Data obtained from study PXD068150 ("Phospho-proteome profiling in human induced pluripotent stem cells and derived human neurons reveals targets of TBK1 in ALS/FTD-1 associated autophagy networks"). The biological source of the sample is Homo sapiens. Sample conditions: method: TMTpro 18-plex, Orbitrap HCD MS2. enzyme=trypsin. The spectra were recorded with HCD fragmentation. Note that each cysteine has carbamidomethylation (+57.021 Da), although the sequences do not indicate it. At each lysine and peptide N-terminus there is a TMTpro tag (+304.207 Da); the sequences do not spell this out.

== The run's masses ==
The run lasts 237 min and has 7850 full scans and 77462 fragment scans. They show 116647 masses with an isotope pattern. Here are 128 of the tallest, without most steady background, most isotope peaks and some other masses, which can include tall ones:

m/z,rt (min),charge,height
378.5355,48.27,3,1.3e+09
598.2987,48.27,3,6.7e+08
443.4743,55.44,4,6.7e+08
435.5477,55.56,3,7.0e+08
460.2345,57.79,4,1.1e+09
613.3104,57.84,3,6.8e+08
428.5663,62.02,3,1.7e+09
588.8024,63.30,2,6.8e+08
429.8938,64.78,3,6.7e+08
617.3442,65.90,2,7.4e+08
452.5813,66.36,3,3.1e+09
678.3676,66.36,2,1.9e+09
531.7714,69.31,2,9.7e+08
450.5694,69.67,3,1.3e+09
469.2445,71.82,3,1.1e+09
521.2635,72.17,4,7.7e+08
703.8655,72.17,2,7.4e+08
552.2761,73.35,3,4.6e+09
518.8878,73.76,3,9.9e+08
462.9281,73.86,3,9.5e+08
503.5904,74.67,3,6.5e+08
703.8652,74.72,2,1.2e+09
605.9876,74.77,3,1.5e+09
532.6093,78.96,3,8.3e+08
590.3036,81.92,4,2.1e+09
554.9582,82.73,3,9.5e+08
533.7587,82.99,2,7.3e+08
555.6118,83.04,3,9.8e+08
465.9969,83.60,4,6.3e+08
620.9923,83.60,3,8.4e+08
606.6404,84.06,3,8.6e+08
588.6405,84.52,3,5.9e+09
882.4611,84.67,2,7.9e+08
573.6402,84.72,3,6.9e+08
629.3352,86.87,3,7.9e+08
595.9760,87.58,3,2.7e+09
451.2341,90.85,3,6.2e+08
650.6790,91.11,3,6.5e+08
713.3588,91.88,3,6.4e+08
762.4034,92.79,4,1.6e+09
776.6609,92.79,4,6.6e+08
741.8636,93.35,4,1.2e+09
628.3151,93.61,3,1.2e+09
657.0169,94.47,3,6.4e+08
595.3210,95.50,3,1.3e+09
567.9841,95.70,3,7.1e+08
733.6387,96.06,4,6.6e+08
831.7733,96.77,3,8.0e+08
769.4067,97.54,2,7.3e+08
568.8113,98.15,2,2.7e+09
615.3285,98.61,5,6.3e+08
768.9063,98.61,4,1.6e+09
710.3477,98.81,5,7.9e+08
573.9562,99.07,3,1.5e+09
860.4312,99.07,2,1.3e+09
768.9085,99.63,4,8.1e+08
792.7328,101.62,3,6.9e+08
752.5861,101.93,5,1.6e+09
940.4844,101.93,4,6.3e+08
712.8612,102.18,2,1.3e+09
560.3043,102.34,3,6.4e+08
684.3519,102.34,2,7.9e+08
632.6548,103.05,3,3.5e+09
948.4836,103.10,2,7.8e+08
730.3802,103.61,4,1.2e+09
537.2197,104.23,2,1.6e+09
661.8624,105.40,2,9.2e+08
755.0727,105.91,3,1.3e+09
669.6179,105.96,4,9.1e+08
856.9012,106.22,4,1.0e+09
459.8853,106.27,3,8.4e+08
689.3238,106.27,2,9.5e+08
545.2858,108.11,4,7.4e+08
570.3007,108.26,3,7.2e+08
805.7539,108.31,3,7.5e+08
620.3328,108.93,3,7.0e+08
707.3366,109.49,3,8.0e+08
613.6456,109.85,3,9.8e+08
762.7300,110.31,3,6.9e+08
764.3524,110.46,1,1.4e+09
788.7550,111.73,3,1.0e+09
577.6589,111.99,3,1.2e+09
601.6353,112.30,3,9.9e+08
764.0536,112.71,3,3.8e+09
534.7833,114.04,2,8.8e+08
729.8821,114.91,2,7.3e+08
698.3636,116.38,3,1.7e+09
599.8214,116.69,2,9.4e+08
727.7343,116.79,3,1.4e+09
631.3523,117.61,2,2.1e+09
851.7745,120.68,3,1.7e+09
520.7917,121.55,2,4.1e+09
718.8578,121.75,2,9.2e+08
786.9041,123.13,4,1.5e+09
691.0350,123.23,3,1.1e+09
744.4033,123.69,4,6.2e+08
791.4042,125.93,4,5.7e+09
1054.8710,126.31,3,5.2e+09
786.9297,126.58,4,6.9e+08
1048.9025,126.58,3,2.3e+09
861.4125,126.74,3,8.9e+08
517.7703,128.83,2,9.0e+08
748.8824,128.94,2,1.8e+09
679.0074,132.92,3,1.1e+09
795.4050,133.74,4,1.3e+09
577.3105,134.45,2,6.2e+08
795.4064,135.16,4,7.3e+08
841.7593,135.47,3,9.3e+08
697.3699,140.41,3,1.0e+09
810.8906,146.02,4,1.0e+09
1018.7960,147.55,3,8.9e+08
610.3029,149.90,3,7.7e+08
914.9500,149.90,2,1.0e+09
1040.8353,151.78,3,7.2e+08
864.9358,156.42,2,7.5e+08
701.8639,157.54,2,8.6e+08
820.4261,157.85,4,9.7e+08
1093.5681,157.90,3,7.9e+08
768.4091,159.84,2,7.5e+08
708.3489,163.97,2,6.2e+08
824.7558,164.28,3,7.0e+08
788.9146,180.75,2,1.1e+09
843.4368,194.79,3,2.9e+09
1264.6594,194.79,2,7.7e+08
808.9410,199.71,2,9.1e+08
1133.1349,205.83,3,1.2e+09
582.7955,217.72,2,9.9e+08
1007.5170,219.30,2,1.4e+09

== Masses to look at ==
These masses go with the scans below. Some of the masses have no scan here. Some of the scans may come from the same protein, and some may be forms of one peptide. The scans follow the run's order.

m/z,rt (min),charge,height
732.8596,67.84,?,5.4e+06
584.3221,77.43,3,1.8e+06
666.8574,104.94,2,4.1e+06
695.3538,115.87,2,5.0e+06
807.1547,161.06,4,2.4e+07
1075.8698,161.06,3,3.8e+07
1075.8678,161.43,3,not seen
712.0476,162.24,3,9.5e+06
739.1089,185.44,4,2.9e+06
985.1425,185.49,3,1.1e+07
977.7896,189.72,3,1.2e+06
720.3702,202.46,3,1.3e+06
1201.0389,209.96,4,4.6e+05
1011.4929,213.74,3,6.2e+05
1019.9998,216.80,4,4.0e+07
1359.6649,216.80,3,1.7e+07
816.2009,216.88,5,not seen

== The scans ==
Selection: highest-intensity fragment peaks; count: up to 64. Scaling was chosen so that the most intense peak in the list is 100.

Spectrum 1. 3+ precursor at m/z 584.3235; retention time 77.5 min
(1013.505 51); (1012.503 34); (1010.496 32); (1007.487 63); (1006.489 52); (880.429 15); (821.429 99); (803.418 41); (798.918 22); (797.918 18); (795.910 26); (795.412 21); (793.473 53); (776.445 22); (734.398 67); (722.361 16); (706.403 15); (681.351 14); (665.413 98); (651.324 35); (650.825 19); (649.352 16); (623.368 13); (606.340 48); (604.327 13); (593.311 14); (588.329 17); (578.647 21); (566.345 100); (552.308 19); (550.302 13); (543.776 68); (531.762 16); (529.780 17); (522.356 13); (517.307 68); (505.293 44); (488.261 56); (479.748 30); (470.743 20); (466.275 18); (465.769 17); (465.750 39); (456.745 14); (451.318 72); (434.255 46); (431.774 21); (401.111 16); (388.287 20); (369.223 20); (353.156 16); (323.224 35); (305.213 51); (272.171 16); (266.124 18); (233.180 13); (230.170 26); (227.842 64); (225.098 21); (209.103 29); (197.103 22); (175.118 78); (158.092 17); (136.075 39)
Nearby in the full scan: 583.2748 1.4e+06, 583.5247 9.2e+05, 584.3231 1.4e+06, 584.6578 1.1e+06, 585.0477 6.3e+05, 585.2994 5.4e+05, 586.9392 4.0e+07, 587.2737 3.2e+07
Matched peaks: 451.32 y1, 566.35 y2, 665.41 y3, 793.47 y4, 465.77 y5²⁺, 434.26 b1, 505.29 b2, 606.34 b3, 734.40 b4, 821.43 b5, 479.75 b6²⁺, 543.78 b7²⁺, 593.31 b8²⁺, 650.83 b9²⁺, 776.45 y4-NH3, 588.33 b3-H2O, 803.42 b5-H2O, 470.74 b6-H2O²⁺, 706.40 a4, 578.65 parent-NH3³⁺, 197.10 int. SH-CO, 225.10 int. SH, 266.12 int. HQ, 353.16 int. QSH, 305.21 intact tag, 466.28 y5²⁺+i
Suggested sequence: EATQSHQVDK (almost certain, 99%)
Source protein: ATPase family AAA domain-containing protein 5 (ATAD5, Q96QE3)

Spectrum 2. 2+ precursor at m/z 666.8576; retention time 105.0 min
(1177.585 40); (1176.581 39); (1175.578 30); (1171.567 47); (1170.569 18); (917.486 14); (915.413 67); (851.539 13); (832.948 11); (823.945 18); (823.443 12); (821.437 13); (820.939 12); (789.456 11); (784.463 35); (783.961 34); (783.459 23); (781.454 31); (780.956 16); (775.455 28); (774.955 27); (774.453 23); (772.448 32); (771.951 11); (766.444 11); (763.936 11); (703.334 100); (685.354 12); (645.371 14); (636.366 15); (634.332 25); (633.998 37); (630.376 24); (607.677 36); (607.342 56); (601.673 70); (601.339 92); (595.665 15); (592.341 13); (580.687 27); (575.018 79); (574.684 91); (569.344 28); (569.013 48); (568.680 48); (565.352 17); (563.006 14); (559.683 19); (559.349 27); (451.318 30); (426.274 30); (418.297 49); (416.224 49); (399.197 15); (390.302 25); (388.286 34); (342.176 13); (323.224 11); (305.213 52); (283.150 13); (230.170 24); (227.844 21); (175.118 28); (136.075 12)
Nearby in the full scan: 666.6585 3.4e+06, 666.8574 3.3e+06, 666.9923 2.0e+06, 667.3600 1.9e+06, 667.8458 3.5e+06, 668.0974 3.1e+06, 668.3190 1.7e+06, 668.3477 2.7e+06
Matched peaks: 175.12 y1, 416.22 y4, 703.33 y7, 915.41 y9, 418.30 b1, 630.38 b3, 917.49 b6, 342.18 y3-NH3, 399.20 y4-NH3, 390.30 a1, 305.21 intact tag
Suggested sequence: LPDTGEGPSR (highly likely, 90%)
Source protein: Tensin-3 (TNS3, Q68CZ2)

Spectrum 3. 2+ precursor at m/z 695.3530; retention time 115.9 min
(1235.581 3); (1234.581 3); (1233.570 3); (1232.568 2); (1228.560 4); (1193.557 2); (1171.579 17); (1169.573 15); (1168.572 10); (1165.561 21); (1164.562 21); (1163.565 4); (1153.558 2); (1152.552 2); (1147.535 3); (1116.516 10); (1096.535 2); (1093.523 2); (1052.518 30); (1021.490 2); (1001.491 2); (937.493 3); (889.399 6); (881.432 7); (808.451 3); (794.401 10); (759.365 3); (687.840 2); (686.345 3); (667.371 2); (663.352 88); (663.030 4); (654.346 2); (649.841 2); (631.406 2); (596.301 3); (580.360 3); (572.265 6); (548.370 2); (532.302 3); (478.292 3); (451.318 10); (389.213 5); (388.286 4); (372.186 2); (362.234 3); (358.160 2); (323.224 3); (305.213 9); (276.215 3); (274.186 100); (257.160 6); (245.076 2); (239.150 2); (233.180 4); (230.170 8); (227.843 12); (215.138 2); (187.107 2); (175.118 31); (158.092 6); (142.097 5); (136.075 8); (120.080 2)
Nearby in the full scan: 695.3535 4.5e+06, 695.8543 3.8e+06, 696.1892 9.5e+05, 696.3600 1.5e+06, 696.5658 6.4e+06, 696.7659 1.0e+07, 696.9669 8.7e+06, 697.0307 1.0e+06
Matched peaks: 175.12 y1, 274.19 y2, 389.21 y3, 794.40 y6, 881.43 y7, 362.23 b1, 596.30 b3, 759.37 b4, 1001.49 b6, 1116.52 b7, 158.09 y1-NH3, 257.16 y2-NH3, 372.19 y3-NH3, 532.30 b3-CH4SO, 808.45 b5-CH4SO, 937.49 b6-CH4SO, 1052.52 b7-CH4SO, 663.35 parent-CH4SO²⁺, 686.35 parent-H2O²⁺, 358.16 int. LED, 136.08 immonium Y, 305.21 intact tag
Suggested sequence: GM(+15.99)SYLEDVR (almost certain, 99%)
Source protein: Receptor tyrosine-protein kinase erbB-2 (ERBB2, P04626)

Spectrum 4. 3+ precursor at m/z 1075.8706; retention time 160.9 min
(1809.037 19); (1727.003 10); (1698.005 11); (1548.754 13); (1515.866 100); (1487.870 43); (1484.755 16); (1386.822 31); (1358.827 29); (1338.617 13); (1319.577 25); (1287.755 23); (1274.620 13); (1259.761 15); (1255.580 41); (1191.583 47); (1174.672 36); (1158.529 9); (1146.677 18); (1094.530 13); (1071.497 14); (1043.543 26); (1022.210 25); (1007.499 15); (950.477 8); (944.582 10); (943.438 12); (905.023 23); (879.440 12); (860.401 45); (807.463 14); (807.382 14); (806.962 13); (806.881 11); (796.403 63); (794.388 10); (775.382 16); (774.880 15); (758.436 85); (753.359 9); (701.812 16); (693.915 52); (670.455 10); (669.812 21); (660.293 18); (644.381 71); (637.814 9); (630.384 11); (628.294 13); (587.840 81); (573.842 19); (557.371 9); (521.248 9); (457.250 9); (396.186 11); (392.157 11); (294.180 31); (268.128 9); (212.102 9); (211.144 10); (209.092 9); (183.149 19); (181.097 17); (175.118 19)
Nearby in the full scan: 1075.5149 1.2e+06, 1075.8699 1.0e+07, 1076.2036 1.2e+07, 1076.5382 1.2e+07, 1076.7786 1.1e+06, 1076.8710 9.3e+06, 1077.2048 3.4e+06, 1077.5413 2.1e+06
Matched peaks: 175.12 y1, 521.25 y4, 860.40 y7, 1319.58 y12, 660.29 y12²⁺, 944.58 b5, 1174.67 b7, 587.84 b7²⁺, 1287.76 b8, 644.38 b8²⁺, 1386.82 b9, 693.92 b9²⁺, 1515.87 b10, 758.44 b10²⁺, 806.96 b11²⁺, 457.25 y4-CH4SO, 796.40 y7-CH4SO, 943.44 y8-CH4SO, 1071.50 y10-CH4SO, 1158.53 y11-CH4SO, 1255.58 y12-CH4SO, 628.29 y12-CH4SO²⁺, 701.81 y13-H3PO4²⁺, 806.88 y15-H3PO4²⁺, 557.37 b2-NH3, 670.46 b3-NH3, 1809.04 b13-H3PO4, 905.02 b13-H3PO4²⁺, 1146.68 a7, 1259.76 a8, 1358.83 a9, 1487.87 a10, 183.15 int. PL-CO, 211.14 int. PL, 212.10 int. PN, 392.16 int. PLT(+79.97), 807.38 y15-H3PO4²⁺+i, 807.46 b11²⁺+i
Suggested sequence: RLLQETELVEPLT(+79.97)PSGAM(+15.99)PNQAQM(+15.99)R (highly likely, 90%)
Source protein: Receptor tyrosine-protein kinase erbB-2 (ERBB2, P04626)

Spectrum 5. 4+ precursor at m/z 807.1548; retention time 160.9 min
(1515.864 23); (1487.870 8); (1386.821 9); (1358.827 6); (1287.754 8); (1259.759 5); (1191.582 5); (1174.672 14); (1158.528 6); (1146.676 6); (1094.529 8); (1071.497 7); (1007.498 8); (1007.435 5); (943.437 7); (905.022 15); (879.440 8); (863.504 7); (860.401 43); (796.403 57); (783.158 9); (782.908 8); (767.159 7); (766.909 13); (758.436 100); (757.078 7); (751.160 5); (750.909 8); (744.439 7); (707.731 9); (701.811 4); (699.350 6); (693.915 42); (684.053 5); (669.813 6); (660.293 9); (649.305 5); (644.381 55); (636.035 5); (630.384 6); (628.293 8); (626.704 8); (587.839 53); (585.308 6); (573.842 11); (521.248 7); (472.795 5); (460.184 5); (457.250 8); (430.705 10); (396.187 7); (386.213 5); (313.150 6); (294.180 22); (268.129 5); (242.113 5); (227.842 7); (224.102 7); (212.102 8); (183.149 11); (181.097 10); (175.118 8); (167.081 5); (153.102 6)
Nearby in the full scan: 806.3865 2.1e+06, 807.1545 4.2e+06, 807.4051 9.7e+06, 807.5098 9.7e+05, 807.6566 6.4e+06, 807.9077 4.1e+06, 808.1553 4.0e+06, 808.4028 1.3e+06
Same neutral mass as scan 4, at another charge and at about the same time. The peaks in common include scan 4's b9, b9²⁺, b10, b10²⁺, y1, y4, y7 and y12²⁺.
Matched peaks: 175.12 y1, 521.25 y4, 649.31 y5, 860.40 y7, 430.71 y7²⁺, 1007.44 y8, 660.29 y12²⁺, 472.80 b5²⁺, 1174.67 b7, 587.84 b7²⁺, 1287.75 b8, 644.38 b8²⁺, 1386.82 b9, 693.92 b9²⁺, 1515.86 b10, 758.44 b10²⁺, 863.50 b12²⁺, 386.21 y3-CH4SO, 457.25 y4-CH4SO, 585.31 y5-CH4SO, 699.35 y6-CH4SO, 796.40 y7-CH4SO, 943.44 y8-CH4SO, 1071.50 y10-CH4SO, 1158.53 y11-CH4SO, 628.29 y12-CH4SO²⁺, 701.81 y13-H3PO4²⁺, 905.02 b13-H3PO4²⁺, 1146.68 a7, 1259.76 a8, 1358.83 a9, 1487.87 a10, 212.10 int. PN, 224.10 int. PSG-H2O, 242.11 int. PSG, 313.15 int. PSGA, 460.18 int. PSGAM(+15.99)
Suggested sequence: RLLQETELVEPLT(+79.97)PSGAM(+15.99)PNQAQM(+15.99)R (almost certain, 98%)
Source protein: Receptor tyrosine-protein kinase erbB-2 (ERBB2, P04626)

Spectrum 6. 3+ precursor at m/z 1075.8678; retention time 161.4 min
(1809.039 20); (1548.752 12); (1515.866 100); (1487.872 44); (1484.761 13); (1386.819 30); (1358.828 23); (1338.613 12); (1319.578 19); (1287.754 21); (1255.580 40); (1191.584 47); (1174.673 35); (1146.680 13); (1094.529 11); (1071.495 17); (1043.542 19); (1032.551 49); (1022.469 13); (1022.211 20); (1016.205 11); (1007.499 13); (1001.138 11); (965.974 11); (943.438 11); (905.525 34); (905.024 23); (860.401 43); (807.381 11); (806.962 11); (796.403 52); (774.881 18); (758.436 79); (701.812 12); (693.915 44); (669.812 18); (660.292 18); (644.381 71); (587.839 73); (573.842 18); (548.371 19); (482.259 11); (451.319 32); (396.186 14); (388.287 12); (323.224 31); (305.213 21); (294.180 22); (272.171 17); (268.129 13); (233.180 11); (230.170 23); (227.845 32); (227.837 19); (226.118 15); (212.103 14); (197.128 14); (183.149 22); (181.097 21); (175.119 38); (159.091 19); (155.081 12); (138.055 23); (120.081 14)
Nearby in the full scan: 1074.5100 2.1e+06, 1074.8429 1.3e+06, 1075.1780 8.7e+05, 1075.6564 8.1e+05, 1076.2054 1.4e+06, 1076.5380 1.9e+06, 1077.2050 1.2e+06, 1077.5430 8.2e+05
The same precursor as scan 4. Shared peaks include scan 4's b9²⁺, b10, b10²⁺, b11²⁺, y1, y7, y12 and y12²⁺.
Matched peaks: 175.12 y1, 860.40 y7, 1319.58 y12, 660.29 y12²⁺, 1174.67 b7, 587.84 b7²⁺, 1287.75 b8, 644.38 b8²⁺, 1386.82 b9, 693.92 b9²⁺, 1515.87 b10, 758.44 b10²⁺, 806.96 b11²⁺, 796.40 y7-CH4SO, 943.44 y8-CH4SO, 1071.50 y10-CH4SO, 1255.58 y12-CH4SO, 701.81 y13-H3PO4²⁺, 1809.04 b13-H3PO4, 905.02 b13-H3PO4²⁺, 1146.68 a7, 1358.83 a9, 1487.87 a10, 305.21 intact tag, 905.53 b13-H3PO4²⁺+i
Suggested sequence: RLLQETELVEPLT(+79.97)PSGAM(+15.99)PNQAQM(+15.99)R (highly likely, 90%)
Source protein: Receptor tyrosine-protein kinase erbB-2 (ERBB2, P04626)

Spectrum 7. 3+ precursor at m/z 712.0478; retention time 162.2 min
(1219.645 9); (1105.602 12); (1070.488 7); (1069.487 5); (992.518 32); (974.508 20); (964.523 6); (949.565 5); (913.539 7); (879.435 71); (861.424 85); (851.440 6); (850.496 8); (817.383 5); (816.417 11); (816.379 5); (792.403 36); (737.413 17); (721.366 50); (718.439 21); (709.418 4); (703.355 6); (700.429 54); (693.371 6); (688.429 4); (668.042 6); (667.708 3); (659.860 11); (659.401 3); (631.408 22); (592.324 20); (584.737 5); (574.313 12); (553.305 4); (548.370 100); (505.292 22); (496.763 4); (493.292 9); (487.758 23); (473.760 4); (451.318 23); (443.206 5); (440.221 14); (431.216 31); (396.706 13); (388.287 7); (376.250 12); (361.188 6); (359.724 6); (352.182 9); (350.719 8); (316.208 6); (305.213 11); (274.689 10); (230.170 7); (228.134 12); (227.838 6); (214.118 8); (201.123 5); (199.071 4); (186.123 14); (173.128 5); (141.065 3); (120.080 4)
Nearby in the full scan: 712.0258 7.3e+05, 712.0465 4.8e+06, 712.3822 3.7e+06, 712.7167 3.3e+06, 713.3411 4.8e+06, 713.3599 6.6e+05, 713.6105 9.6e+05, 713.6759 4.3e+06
Matched peaks: 451.32 y1, 548.37 y2, 274.69 y2²⁺, 816.42 y4, 376.25 b1, 505.29 b2, 592.32 b3, 721.37 b4, 792.40 b5, 879.44 b6, 992.52 b7, 1105.60 b8, 1219.65 b9, 631.41 y3-H3PO4, 316.21 y3-H3PO4²⁺, 718.44 y4-H3PO4, 359.72 y4-H3PO4²⁺, 574.31 b3-H2O, 703.36 b4-H2O, 861.42 b6-H2O, 974.51 b7-H2O, 693.37 a4, 851.44 a6, 964.52 a7, 173.13 int. SL-CO, 186.12 int. NV-CO, 201.12 int. SL, 214.12 int. NV, 228.13 int. LN, 305.21 intact tag
Suggested sequence: AESEASLLNVST(+79.97)PK (almost certain, 98%)
Source protein: ATPase family AAA domain-containing protein 5 (ATAD5, Q96QE3)

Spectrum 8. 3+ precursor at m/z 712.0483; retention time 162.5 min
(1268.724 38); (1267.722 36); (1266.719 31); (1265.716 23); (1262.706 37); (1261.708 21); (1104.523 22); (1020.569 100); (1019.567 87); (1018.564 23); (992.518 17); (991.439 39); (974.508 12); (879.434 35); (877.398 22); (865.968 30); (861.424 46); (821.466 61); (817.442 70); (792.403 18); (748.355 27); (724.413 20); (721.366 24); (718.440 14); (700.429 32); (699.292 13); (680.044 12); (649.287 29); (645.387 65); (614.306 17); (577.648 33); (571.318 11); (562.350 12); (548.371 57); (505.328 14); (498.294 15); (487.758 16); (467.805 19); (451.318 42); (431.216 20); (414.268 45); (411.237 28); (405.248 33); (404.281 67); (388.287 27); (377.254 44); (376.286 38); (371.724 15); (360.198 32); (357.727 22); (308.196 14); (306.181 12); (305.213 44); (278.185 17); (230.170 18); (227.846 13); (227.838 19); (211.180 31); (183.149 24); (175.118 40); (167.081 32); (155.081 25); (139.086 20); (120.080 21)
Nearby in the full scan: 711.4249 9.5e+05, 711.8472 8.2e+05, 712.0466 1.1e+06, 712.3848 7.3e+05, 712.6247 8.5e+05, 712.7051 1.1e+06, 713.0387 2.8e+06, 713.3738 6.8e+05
Same precursor as scan 7 and at about the same time. The peaks in common include scan 7's b4, b5, b6, b7, y1 and y2.
Matched peaks: 451.32 y1, 548.37 y2, 721.37 b4, 792.40 b5, 879.43 b6, 992.52 b7, 718.44 y4-H3PO4, 861.42 b6-H2O, 974.51 b7-H2O, 305.21 intact tag
Suggested sequence: AESEASLLNVST(+79.97)PK (about even, 60%); alternatively AESEASLLNVS(+79.97)TPK (less likely, 30%)
Source protein: ATPase family AAA domain-containing protein 5 (ATAD5, Q96QE3)

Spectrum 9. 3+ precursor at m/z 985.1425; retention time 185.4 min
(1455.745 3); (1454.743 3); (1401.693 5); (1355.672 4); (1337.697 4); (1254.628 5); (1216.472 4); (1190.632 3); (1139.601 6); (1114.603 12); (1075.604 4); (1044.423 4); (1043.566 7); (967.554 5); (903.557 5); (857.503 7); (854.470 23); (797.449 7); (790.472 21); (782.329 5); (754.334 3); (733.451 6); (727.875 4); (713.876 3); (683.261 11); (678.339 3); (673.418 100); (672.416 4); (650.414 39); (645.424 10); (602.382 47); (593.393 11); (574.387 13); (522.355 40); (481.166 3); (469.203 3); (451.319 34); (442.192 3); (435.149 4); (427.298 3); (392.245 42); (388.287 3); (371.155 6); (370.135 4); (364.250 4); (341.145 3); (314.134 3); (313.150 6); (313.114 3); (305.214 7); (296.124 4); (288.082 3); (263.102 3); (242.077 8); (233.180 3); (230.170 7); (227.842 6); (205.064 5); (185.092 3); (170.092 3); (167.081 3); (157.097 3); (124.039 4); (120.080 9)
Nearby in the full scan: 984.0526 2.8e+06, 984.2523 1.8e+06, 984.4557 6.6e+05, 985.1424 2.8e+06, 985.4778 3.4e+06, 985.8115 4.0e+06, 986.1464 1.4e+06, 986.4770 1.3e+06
Matched peaks: 451.32 y1, 522.36 y2, 593.39 y3, 650.41 y4, 797.45 y5, 854.47 y6, 967.55 y7, 1139.60 y9, 1254.63 y10, 1401.69 y11, 392.25 b1, 602.38 b3, 673.42 b4, 857.50 b6, 1043.57 b8, 1114.60 b9, 733.45 y5-CH4SO, 790.47 y6-CH4SO, 903.56 y7-CH4SO, 1075.60 y9-CH4SO, 1190.63 y10-CH4SO, 1337.70 y11-CH4SO, 1355.67 b12-H3PO4, 1454.74 b13-H3PO4, 364.25 a1, 574.39 a3, 645.42 a4, 157.10 int. PS-CO, 167.08 int. PS-H2O, 185.09 int. PS, 205.06 int. GM(+15.99), 263.10 int. FD, 288.08 int. DGD, 296.12 int. PSE-H2O, 314.13 int. PSE, 371.16 int. PSEG, 435.15 int. FDGD, 442.19 int. PSEGA, 120.08 immonium F, 305.21 intact tag, 1455.75 b13-H3PO4+i
Suggested sequence: SPLAPSEGAGS(+79.97)DVFDGDLGM(+15.99)GAAK (almost certain, 99%)
Source protein: Receptor tyrosine-protein kinase erbB-2 (ERBB2, P04626)

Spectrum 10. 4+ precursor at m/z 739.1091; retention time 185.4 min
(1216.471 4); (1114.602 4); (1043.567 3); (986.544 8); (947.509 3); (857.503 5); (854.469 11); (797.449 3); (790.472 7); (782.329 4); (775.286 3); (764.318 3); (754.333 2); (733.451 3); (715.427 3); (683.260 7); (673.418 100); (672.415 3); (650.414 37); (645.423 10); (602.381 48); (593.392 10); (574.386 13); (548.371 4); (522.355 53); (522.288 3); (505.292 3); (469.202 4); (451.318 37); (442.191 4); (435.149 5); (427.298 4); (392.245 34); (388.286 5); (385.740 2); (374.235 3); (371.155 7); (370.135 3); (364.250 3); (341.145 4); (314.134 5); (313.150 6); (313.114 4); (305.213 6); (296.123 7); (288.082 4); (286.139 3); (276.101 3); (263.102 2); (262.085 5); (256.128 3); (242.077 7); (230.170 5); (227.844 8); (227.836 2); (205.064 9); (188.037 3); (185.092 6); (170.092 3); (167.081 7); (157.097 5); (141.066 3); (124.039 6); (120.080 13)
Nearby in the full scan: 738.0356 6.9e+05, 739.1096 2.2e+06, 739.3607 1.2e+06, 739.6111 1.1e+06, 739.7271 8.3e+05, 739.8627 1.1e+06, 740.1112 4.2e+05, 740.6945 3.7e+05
Same neutral mass as scan 9, at another charge and at about the same time. Shared peaks include that scan's b8, b9, y1, y2, y3, y4, y5 and y6.
Matched peaks: 451.32 y1, 522.36 y2, 593.39 y3, 650.41 y4, 797.45 y5, 854.47 y6, 392.25 b1, 602.38 b3, 673.42 b4, 857.50 b6, 986.54 b7, 1043.57 b8, 1114.60 b9, 733.45 y5-CH4SO, 790.47 y6-CH4SO, 364.25 a1, 574.39 a3, 645.42 a4, 157.10 int. PS-CO, 167.08 int. PS-H2O, 185.09 int. PS, 205.06 int. GM(+15.99), 256.13 int. APS, 262.09 int. GM(+15.99)G, 263.10 int. FD, 276.10 int. M(+15.99)GA, 286.14 int. GDL, 288.08 int. DGD, 296.12 int. PSE-H2O, 314.13 int. PSE, 371.16 int. PSEG, 435.15 int. FDGD, 442.19 int. PSEGA, 120.08 immonium F, 305.21 intact tag
Suggested sequence: SPLAPSEGAGS(+79.97)DVFDGDLGM(+15.99)GAAK (almost certain, 99%)
Source protein: Receptor tyrosine-protein kinase erbB-2 (ERBB2, P04626)

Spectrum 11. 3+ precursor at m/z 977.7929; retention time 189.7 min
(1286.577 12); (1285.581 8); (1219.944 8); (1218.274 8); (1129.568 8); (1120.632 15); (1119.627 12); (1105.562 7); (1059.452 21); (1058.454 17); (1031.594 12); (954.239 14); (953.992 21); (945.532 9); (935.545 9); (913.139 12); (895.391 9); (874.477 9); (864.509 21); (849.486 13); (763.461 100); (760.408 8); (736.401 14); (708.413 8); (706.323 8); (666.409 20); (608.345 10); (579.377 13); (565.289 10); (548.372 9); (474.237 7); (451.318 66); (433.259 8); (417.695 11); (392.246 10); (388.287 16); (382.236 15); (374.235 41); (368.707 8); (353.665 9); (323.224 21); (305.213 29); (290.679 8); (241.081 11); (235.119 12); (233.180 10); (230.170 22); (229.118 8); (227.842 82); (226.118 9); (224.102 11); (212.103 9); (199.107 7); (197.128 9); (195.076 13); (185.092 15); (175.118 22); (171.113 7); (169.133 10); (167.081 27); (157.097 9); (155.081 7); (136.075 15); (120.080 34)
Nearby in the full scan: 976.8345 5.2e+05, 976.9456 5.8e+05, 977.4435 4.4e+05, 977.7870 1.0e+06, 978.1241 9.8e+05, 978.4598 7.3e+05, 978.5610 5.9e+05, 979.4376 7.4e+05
Matched peaks: 451.32 y1, 579.38 y2, 666.41 y3, 763.46 y4, 382.24 y4²⁺, 864.51 y5, 935.55 y6, 1119.63 y8, 706.32 b3, 353.67 b3²⁺, 417.70 b4²⁺, 474.24 b5²⁺, 608.35 b3-H3PO4, 736.40 b4-H3PO4, 368.71 b4-H3PO4²⁺, 849.49 b5-H3PO4, 1129.57 b7-H3PO4, 565.29 b7-H3PO4²⁺, 120.08 immonium F, 305.21 intact tag, 1120.63 y8+i
Suggested sequence: S(+79.97)PHQLLS(+79.97)PSSFS(+79.97)PSATPSQK (more likely than not, 65%); alternatively S(+79.97)PHQLLS(+79.97)PS(+79.97)SFSPSATPSQK (less likely, 15%); alternatively S(+79.97)PHQLLS(+79.97)PSS(+79.97)FSPSATPSQK (less likely, 15%)
Source protein: DNA polymerase alpha subunit B (POLA2, Q14181)

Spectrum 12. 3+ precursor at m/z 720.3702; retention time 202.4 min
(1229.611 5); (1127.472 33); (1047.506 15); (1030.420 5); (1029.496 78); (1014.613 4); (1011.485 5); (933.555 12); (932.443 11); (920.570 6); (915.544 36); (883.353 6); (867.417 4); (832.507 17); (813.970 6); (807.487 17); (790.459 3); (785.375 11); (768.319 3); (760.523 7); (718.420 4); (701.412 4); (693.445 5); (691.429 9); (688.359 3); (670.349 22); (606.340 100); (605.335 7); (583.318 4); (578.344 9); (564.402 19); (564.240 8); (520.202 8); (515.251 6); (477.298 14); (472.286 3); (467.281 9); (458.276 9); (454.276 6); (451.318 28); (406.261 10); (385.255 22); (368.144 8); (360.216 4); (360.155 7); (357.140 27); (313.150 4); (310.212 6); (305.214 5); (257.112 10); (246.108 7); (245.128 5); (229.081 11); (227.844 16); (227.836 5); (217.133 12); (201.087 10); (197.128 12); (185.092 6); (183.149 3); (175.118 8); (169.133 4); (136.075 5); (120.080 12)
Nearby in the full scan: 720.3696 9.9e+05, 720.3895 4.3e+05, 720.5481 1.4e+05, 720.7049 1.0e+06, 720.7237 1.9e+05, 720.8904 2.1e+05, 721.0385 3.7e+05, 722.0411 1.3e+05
Matched peaks: 175.12 y1, 385.26 y3, 768.32 y6, 883.35 y7, 1030.42 y8, 1127.47 y9, 564.24 y9²⁺, 406.26 b1, 477.30 b2, 606.34 b3, 832.51 b5, 933.56 b6, 454.28 y4-H3PO4, 583.32 y5-H3PO4, 670.35 y6-H3PO4, 785.38 y7-H3PO4, 932.44 y8-H3PO4, 1029.50 y9-H3PO4, 515.25 y9-H3PO4²⁺, 1229.61 y11-H3PO4, 701.41 b4-H2O, 915.54 b6-H2O, 1014.61 b7-H2O, 578.34 a3, 169.13 int. VP-CO, 197.13 int. VP, 201.09 int. AE, 217.13 int. PF-CO, 245.13 int. PF, 360.16 int. PFD, 120.08 immonium F, 305.21 intact tag
Suggested sequence: TAELITVPFDSES(+79.97)PIR (highly likely, 85%); alternatively TAELITVPFDS(+79.97)ESPIR (less likely, 10%)
Source protein: ATPase family AAA domain-containing protein 5 (ATAD5, Q96QE3)

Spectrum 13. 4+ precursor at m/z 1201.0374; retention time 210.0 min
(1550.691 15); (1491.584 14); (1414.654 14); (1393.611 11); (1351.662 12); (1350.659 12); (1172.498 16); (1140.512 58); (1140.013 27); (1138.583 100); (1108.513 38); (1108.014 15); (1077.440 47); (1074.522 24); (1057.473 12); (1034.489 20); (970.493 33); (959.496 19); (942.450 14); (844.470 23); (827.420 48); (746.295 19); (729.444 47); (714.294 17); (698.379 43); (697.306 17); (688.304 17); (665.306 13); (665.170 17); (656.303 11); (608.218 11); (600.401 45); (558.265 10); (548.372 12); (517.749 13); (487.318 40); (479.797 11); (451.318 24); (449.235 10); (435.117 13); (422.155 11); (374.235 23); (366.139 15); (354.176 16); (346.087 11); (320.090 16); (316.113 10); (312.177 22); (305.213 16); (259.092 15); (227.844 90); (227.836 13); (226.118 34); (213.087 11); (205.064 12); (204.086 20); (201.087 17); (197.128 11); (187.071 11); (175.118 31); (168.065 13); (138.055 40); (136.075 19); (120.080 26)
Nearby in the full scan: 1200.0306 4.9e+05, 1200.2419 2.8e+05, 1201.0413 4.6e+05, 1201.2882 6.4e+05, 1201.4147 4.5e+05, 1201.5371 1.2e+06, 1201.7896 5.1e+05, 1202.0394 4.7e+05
Matched peaks: 175.12 y1, 312.18 y2, 449.24 y3, 1034.49 y10, 517.75 y10²⁺, 1414.65 y14, 1140.01 y21²⁺, 698.38 b3, 827.42 b4, 942.45 b5, 1057.47 b6, 1172.50 b7, 1491.58 b10, 970.49 y10-CH4SO, 1138.58 y12-CH4SO, 1350.66 y14-CH4SO, 1108.01 y21-CH4SO²⁺, 487.32 b2-H3PO4, 600.40 b3-H3PO4, 729.44 b4-H3PO4, 844.47 b5-H3PO4, 959.50 b6-H3PO4, 1074.52 b7-H3PO4, 1393.61 b10-H3PO4, 226.12 int. APG, 316.11 int. DAE, 320.09 int. DM(+15.99)G, 346.09 int. DDD, 354.18 int. PQQ, 422.16 int. EEY, 435.12 int. DDM(+15.99)G, 558.27 int. PQQGF, 120.08 immonium F, 136.08 immonium Y, 305.21 intact tag, 1108.51 y21-CH4SO²⁺+i, 1140.51 y21²⁺+i, 1351.66 y14-CH4SO+i
Suggested sequence: S(+79.97)LLEDDDM(+15.99)GDLVDAEEYLVPQQGFFCPDPAPGAGGM(+15.99)VHHR (highly likely, 90%)
Source protein: Receptor tyrosine-protein kinase erbB-2 (ERBB2, P04626)

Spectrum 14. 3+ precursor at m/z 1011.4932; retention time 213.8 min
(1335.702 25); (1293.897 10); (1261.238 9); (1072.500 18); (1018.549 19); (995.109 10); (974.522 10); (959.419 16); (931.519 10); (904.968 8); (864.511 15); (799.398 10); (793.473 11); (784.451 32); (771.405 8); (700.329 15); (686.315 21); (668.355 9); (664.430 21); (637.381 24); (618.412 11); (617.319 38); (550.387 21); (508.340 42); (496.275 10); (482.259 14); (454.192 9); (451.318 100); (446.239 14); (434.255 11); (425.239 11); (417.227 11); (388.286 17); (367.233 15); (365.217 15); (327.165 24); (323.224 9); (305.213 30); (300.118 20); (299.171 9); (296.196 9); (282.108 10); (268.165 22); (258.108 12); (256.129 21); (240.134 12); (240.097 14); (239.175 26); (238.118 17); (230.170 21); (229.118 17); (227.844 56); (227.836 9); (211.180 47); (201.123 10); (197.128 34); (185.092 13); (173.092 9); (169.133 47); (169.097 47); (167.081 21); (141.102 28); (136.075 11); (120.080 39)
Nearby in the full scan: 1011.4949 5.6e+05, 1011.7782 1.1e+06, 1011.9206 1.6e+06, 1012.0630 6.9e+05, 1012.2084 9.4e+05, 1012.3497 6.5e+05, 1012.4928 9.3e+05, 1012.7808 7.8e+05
Matched peaks: no assignments
Suggested sequence: no peptide assigned

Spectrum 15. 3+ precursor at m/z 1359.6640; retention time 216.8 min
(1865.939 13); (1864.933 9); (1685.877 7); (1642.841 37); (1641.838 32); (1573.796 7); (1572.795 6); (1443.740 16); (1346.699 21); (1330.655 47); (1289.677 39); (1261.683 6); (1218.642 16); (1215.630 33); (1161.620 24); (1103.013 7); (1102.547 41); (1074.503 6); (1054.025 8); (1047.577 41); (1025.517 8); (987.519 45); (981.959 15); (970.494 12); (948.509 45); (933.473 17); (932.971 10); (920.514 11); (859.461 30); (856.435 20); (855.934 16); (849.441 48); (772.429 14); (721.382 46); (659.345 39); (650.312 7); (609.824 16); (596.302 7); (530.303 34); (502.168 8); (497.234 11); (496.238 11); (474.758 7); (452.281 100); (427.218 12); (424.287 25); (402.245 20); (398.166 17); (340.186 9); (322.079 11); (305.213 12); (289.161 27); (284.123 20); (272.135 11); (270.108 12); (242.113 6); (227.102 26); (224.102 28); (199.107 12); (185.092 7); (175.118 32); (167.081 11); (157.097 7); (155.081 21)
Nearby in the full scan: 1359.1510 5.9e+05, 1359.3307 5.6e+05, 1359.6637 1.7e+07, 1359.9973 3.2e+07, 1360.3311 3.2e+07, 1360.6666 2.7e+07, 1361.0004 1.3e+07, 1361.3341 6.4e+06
Matched peaks: 175.12 y1, 289.16 y2, 402.25 y3, 530.30 y4, 659.35 y5, 772.43 y6, 859.46 y7, 987.52 y8, 1102.55 y9, 1215.63 y10, 1330.66 y11, 1641.84 y14, 981.96 y17²⁺, 452.28 b1, 721.38 b4, 849.44 b5, 948.51 b6, 1047.58 b7, 1161.62 b8, 1218.64 b9, 1289.68 b10, 1346.70 b11, 1443.74 b12, 1572.80 b13, 1685.88 b14, 272.14 y2-NH3, 970.49 y8-NH3, 855.93 y15-H3PO4²⁺, 1864.93 y17-H3PO4, 932.97 y17-H3PO4²⁺, 424.29 a1, 920.51 a6, 1261.68 a10, 155.08 int. PG, 157.10 int. PS-CO, 167.08 int. PS-H2O, 185.09 int. PS, 199.11 int. PT, 224.10 int. GPS-H2O, 227.10 int. PE, 242.11 int. GPS, 270.11 int. PGD, 284.12 int. GPE, 322.08 int. PGS(+79.97), 340.19 int. PEL, 398.17 int. PGDQ, 427.22 int. PELS, 497.23 int. PGDQV, 596.30 int. PGDQVV, 305.21 intact tag, 856.44 y15-H3PO4²⁺+i, 933.47 y17-H3PO4²⁺+i, 1573.80 b13+i, 1642.84 y14+i, 1865.94 y17-H3PO4+i
Suggested sequence: FPGDQVVNGAGPELSTGPSPGS(+79.97)PTLDIDQSIEQLNR (almost certain, 98%)
Source protein: Tensin-3 (TNS3, Q68CZ2)

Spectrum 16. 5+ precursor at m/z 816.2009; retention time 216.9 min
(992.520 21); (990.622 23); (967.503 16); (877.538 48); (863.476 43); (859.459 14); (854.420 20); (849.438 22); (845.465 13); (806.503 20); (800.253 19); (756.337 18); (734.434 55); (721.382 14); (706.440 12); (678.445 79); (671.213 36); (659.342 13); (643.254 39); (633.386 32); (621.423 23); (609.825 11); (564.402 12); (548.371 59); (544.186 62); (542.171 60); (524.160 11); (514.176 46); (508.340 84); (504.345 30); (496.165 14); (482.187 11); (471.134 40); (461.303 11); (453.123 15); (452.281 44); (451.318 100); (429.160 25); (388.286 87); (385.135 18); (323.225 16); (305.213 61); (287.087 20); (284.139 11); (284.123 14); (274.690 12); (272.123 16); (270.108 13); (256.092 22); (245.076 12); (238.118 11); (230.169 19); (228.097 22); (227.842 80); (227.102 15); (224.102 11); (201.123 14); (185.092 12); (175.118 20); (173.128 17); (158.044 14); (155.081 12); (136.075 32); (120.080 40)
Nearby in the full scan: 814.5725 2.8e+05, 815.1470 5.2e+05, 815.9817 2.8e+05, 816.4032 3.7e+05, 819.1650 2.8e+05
Matched peaks: 175.12 y1, 659.34 y5, 859.46 y7, 452.28 b1, 721.38 b4, 849.44 b5, 120.08 immonium F, 305.21 intact tag
Suggested sequence: FPGDQVVNGAGPELSTGPSPGS(+79.97)PTLDIDQSIEQLNR (less likely, 20%); alternatively FPGDQVVNGAGPELSTGPS(+79.97)PGSPTLDIDQSIEQLNR (less likely, 20%); alternatively FPGDQVVNGAGPELS(+79.97)TGPSPGSPTLDIDQSIEQLNR (less likely, 5%)
Source protein: Tensin-3 (TNS3, Q68CZ2), if the peptide is right

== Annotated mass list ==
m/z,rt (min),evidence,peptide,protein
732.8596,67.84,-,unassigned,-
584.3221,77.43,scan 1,EATQSHQVDK,ATAD5
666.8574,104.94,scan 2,LPDTGEGPSR,TNS3
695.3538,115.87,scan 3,GM(+15.99)SYLEDVR,ERBB2
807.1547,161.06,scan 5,RLLQETELVEPLT(+79.97)PSGAM(+15.99)PNQAQM(+15.99)R,ERBB2
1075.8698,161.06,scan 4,RLLQETELVEPLT(+79.97)PSGAM(+15.99)PNQAQM(+15.99)R,ERBB2
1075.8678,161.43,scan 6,RLLQETELVEPLT(+79.97)PSGAM(+15.99)PNQAQM(+15.99)R,ERBB2
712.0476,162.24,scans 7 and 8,AESEASLLNVST(+79.97)PK,ATAD5
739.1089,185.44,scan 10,SPLAPSEGAGS(+79.97)DVFDGDLGM(+15.99)GAAK,ERBB2
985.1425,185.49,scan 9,SPLAPSEGAGS(+79.97)DVFDGDLGM(+15.99)GAAK,ERBB2
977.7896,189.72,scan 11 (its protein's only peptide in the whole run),S(+79.97)PHQLLS(+79.97)PSSFS(+79.97)PSATPSQK (site uncertain),POLA2 (rests on one peptide)
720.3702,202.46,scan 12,TAELITVPFDSES(+79.97)PIR (site uncertain),ATAD5
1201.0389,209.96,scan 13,S(+79.97)LLEDDDM(+15.99)GDLVDAEEYLVPQQGFFCPDPAPGAGGM(+15.99)VHHR,ERBB2
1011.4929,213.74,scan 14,unassigned,-
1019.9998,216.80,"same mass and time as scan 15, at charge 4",FPGDQVVNGAGPELSTGPSPGS(+79.97)PTLDIDQSIEQLNR,TNS3
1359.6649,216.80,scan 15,FPGDQVVNGAGPELSTGPSPGS(+79.97)PTLDIDQSIEQLNR,TNS3
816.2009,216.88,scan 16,FPGDQVVNGAGPELSTGPSPGS(+79.97)PTLDIDQSIEQLNR (only a guess),"TNS3, if the peptide is right"

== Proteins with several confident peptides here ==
- Scans 1, 7, 8 and 12: 3 peptides of ATPase family AAA domain-containing protein 5 (ATAD5, Q96QE3). These scans cover residues 579-592, 641-656 and 1173-1182 of its 1844 residues.
- Scans 2 and 15: 2 peptides of Tensin-3 (TNS3, Q68CZ2). These scans cover residues 669-704 and 746-755 of its 1445 residues. Scan 16 may belong here too.
- Scans 3, 4, 5, 6, 9, 10 and 13: 4 peptides of Receptor tyrosine-protein kinase erbB-2 (ERBB2, P04626). These scans cover residues 689-713, 832-840, 1007-1046 and 1073-1096 of its 1255 residues.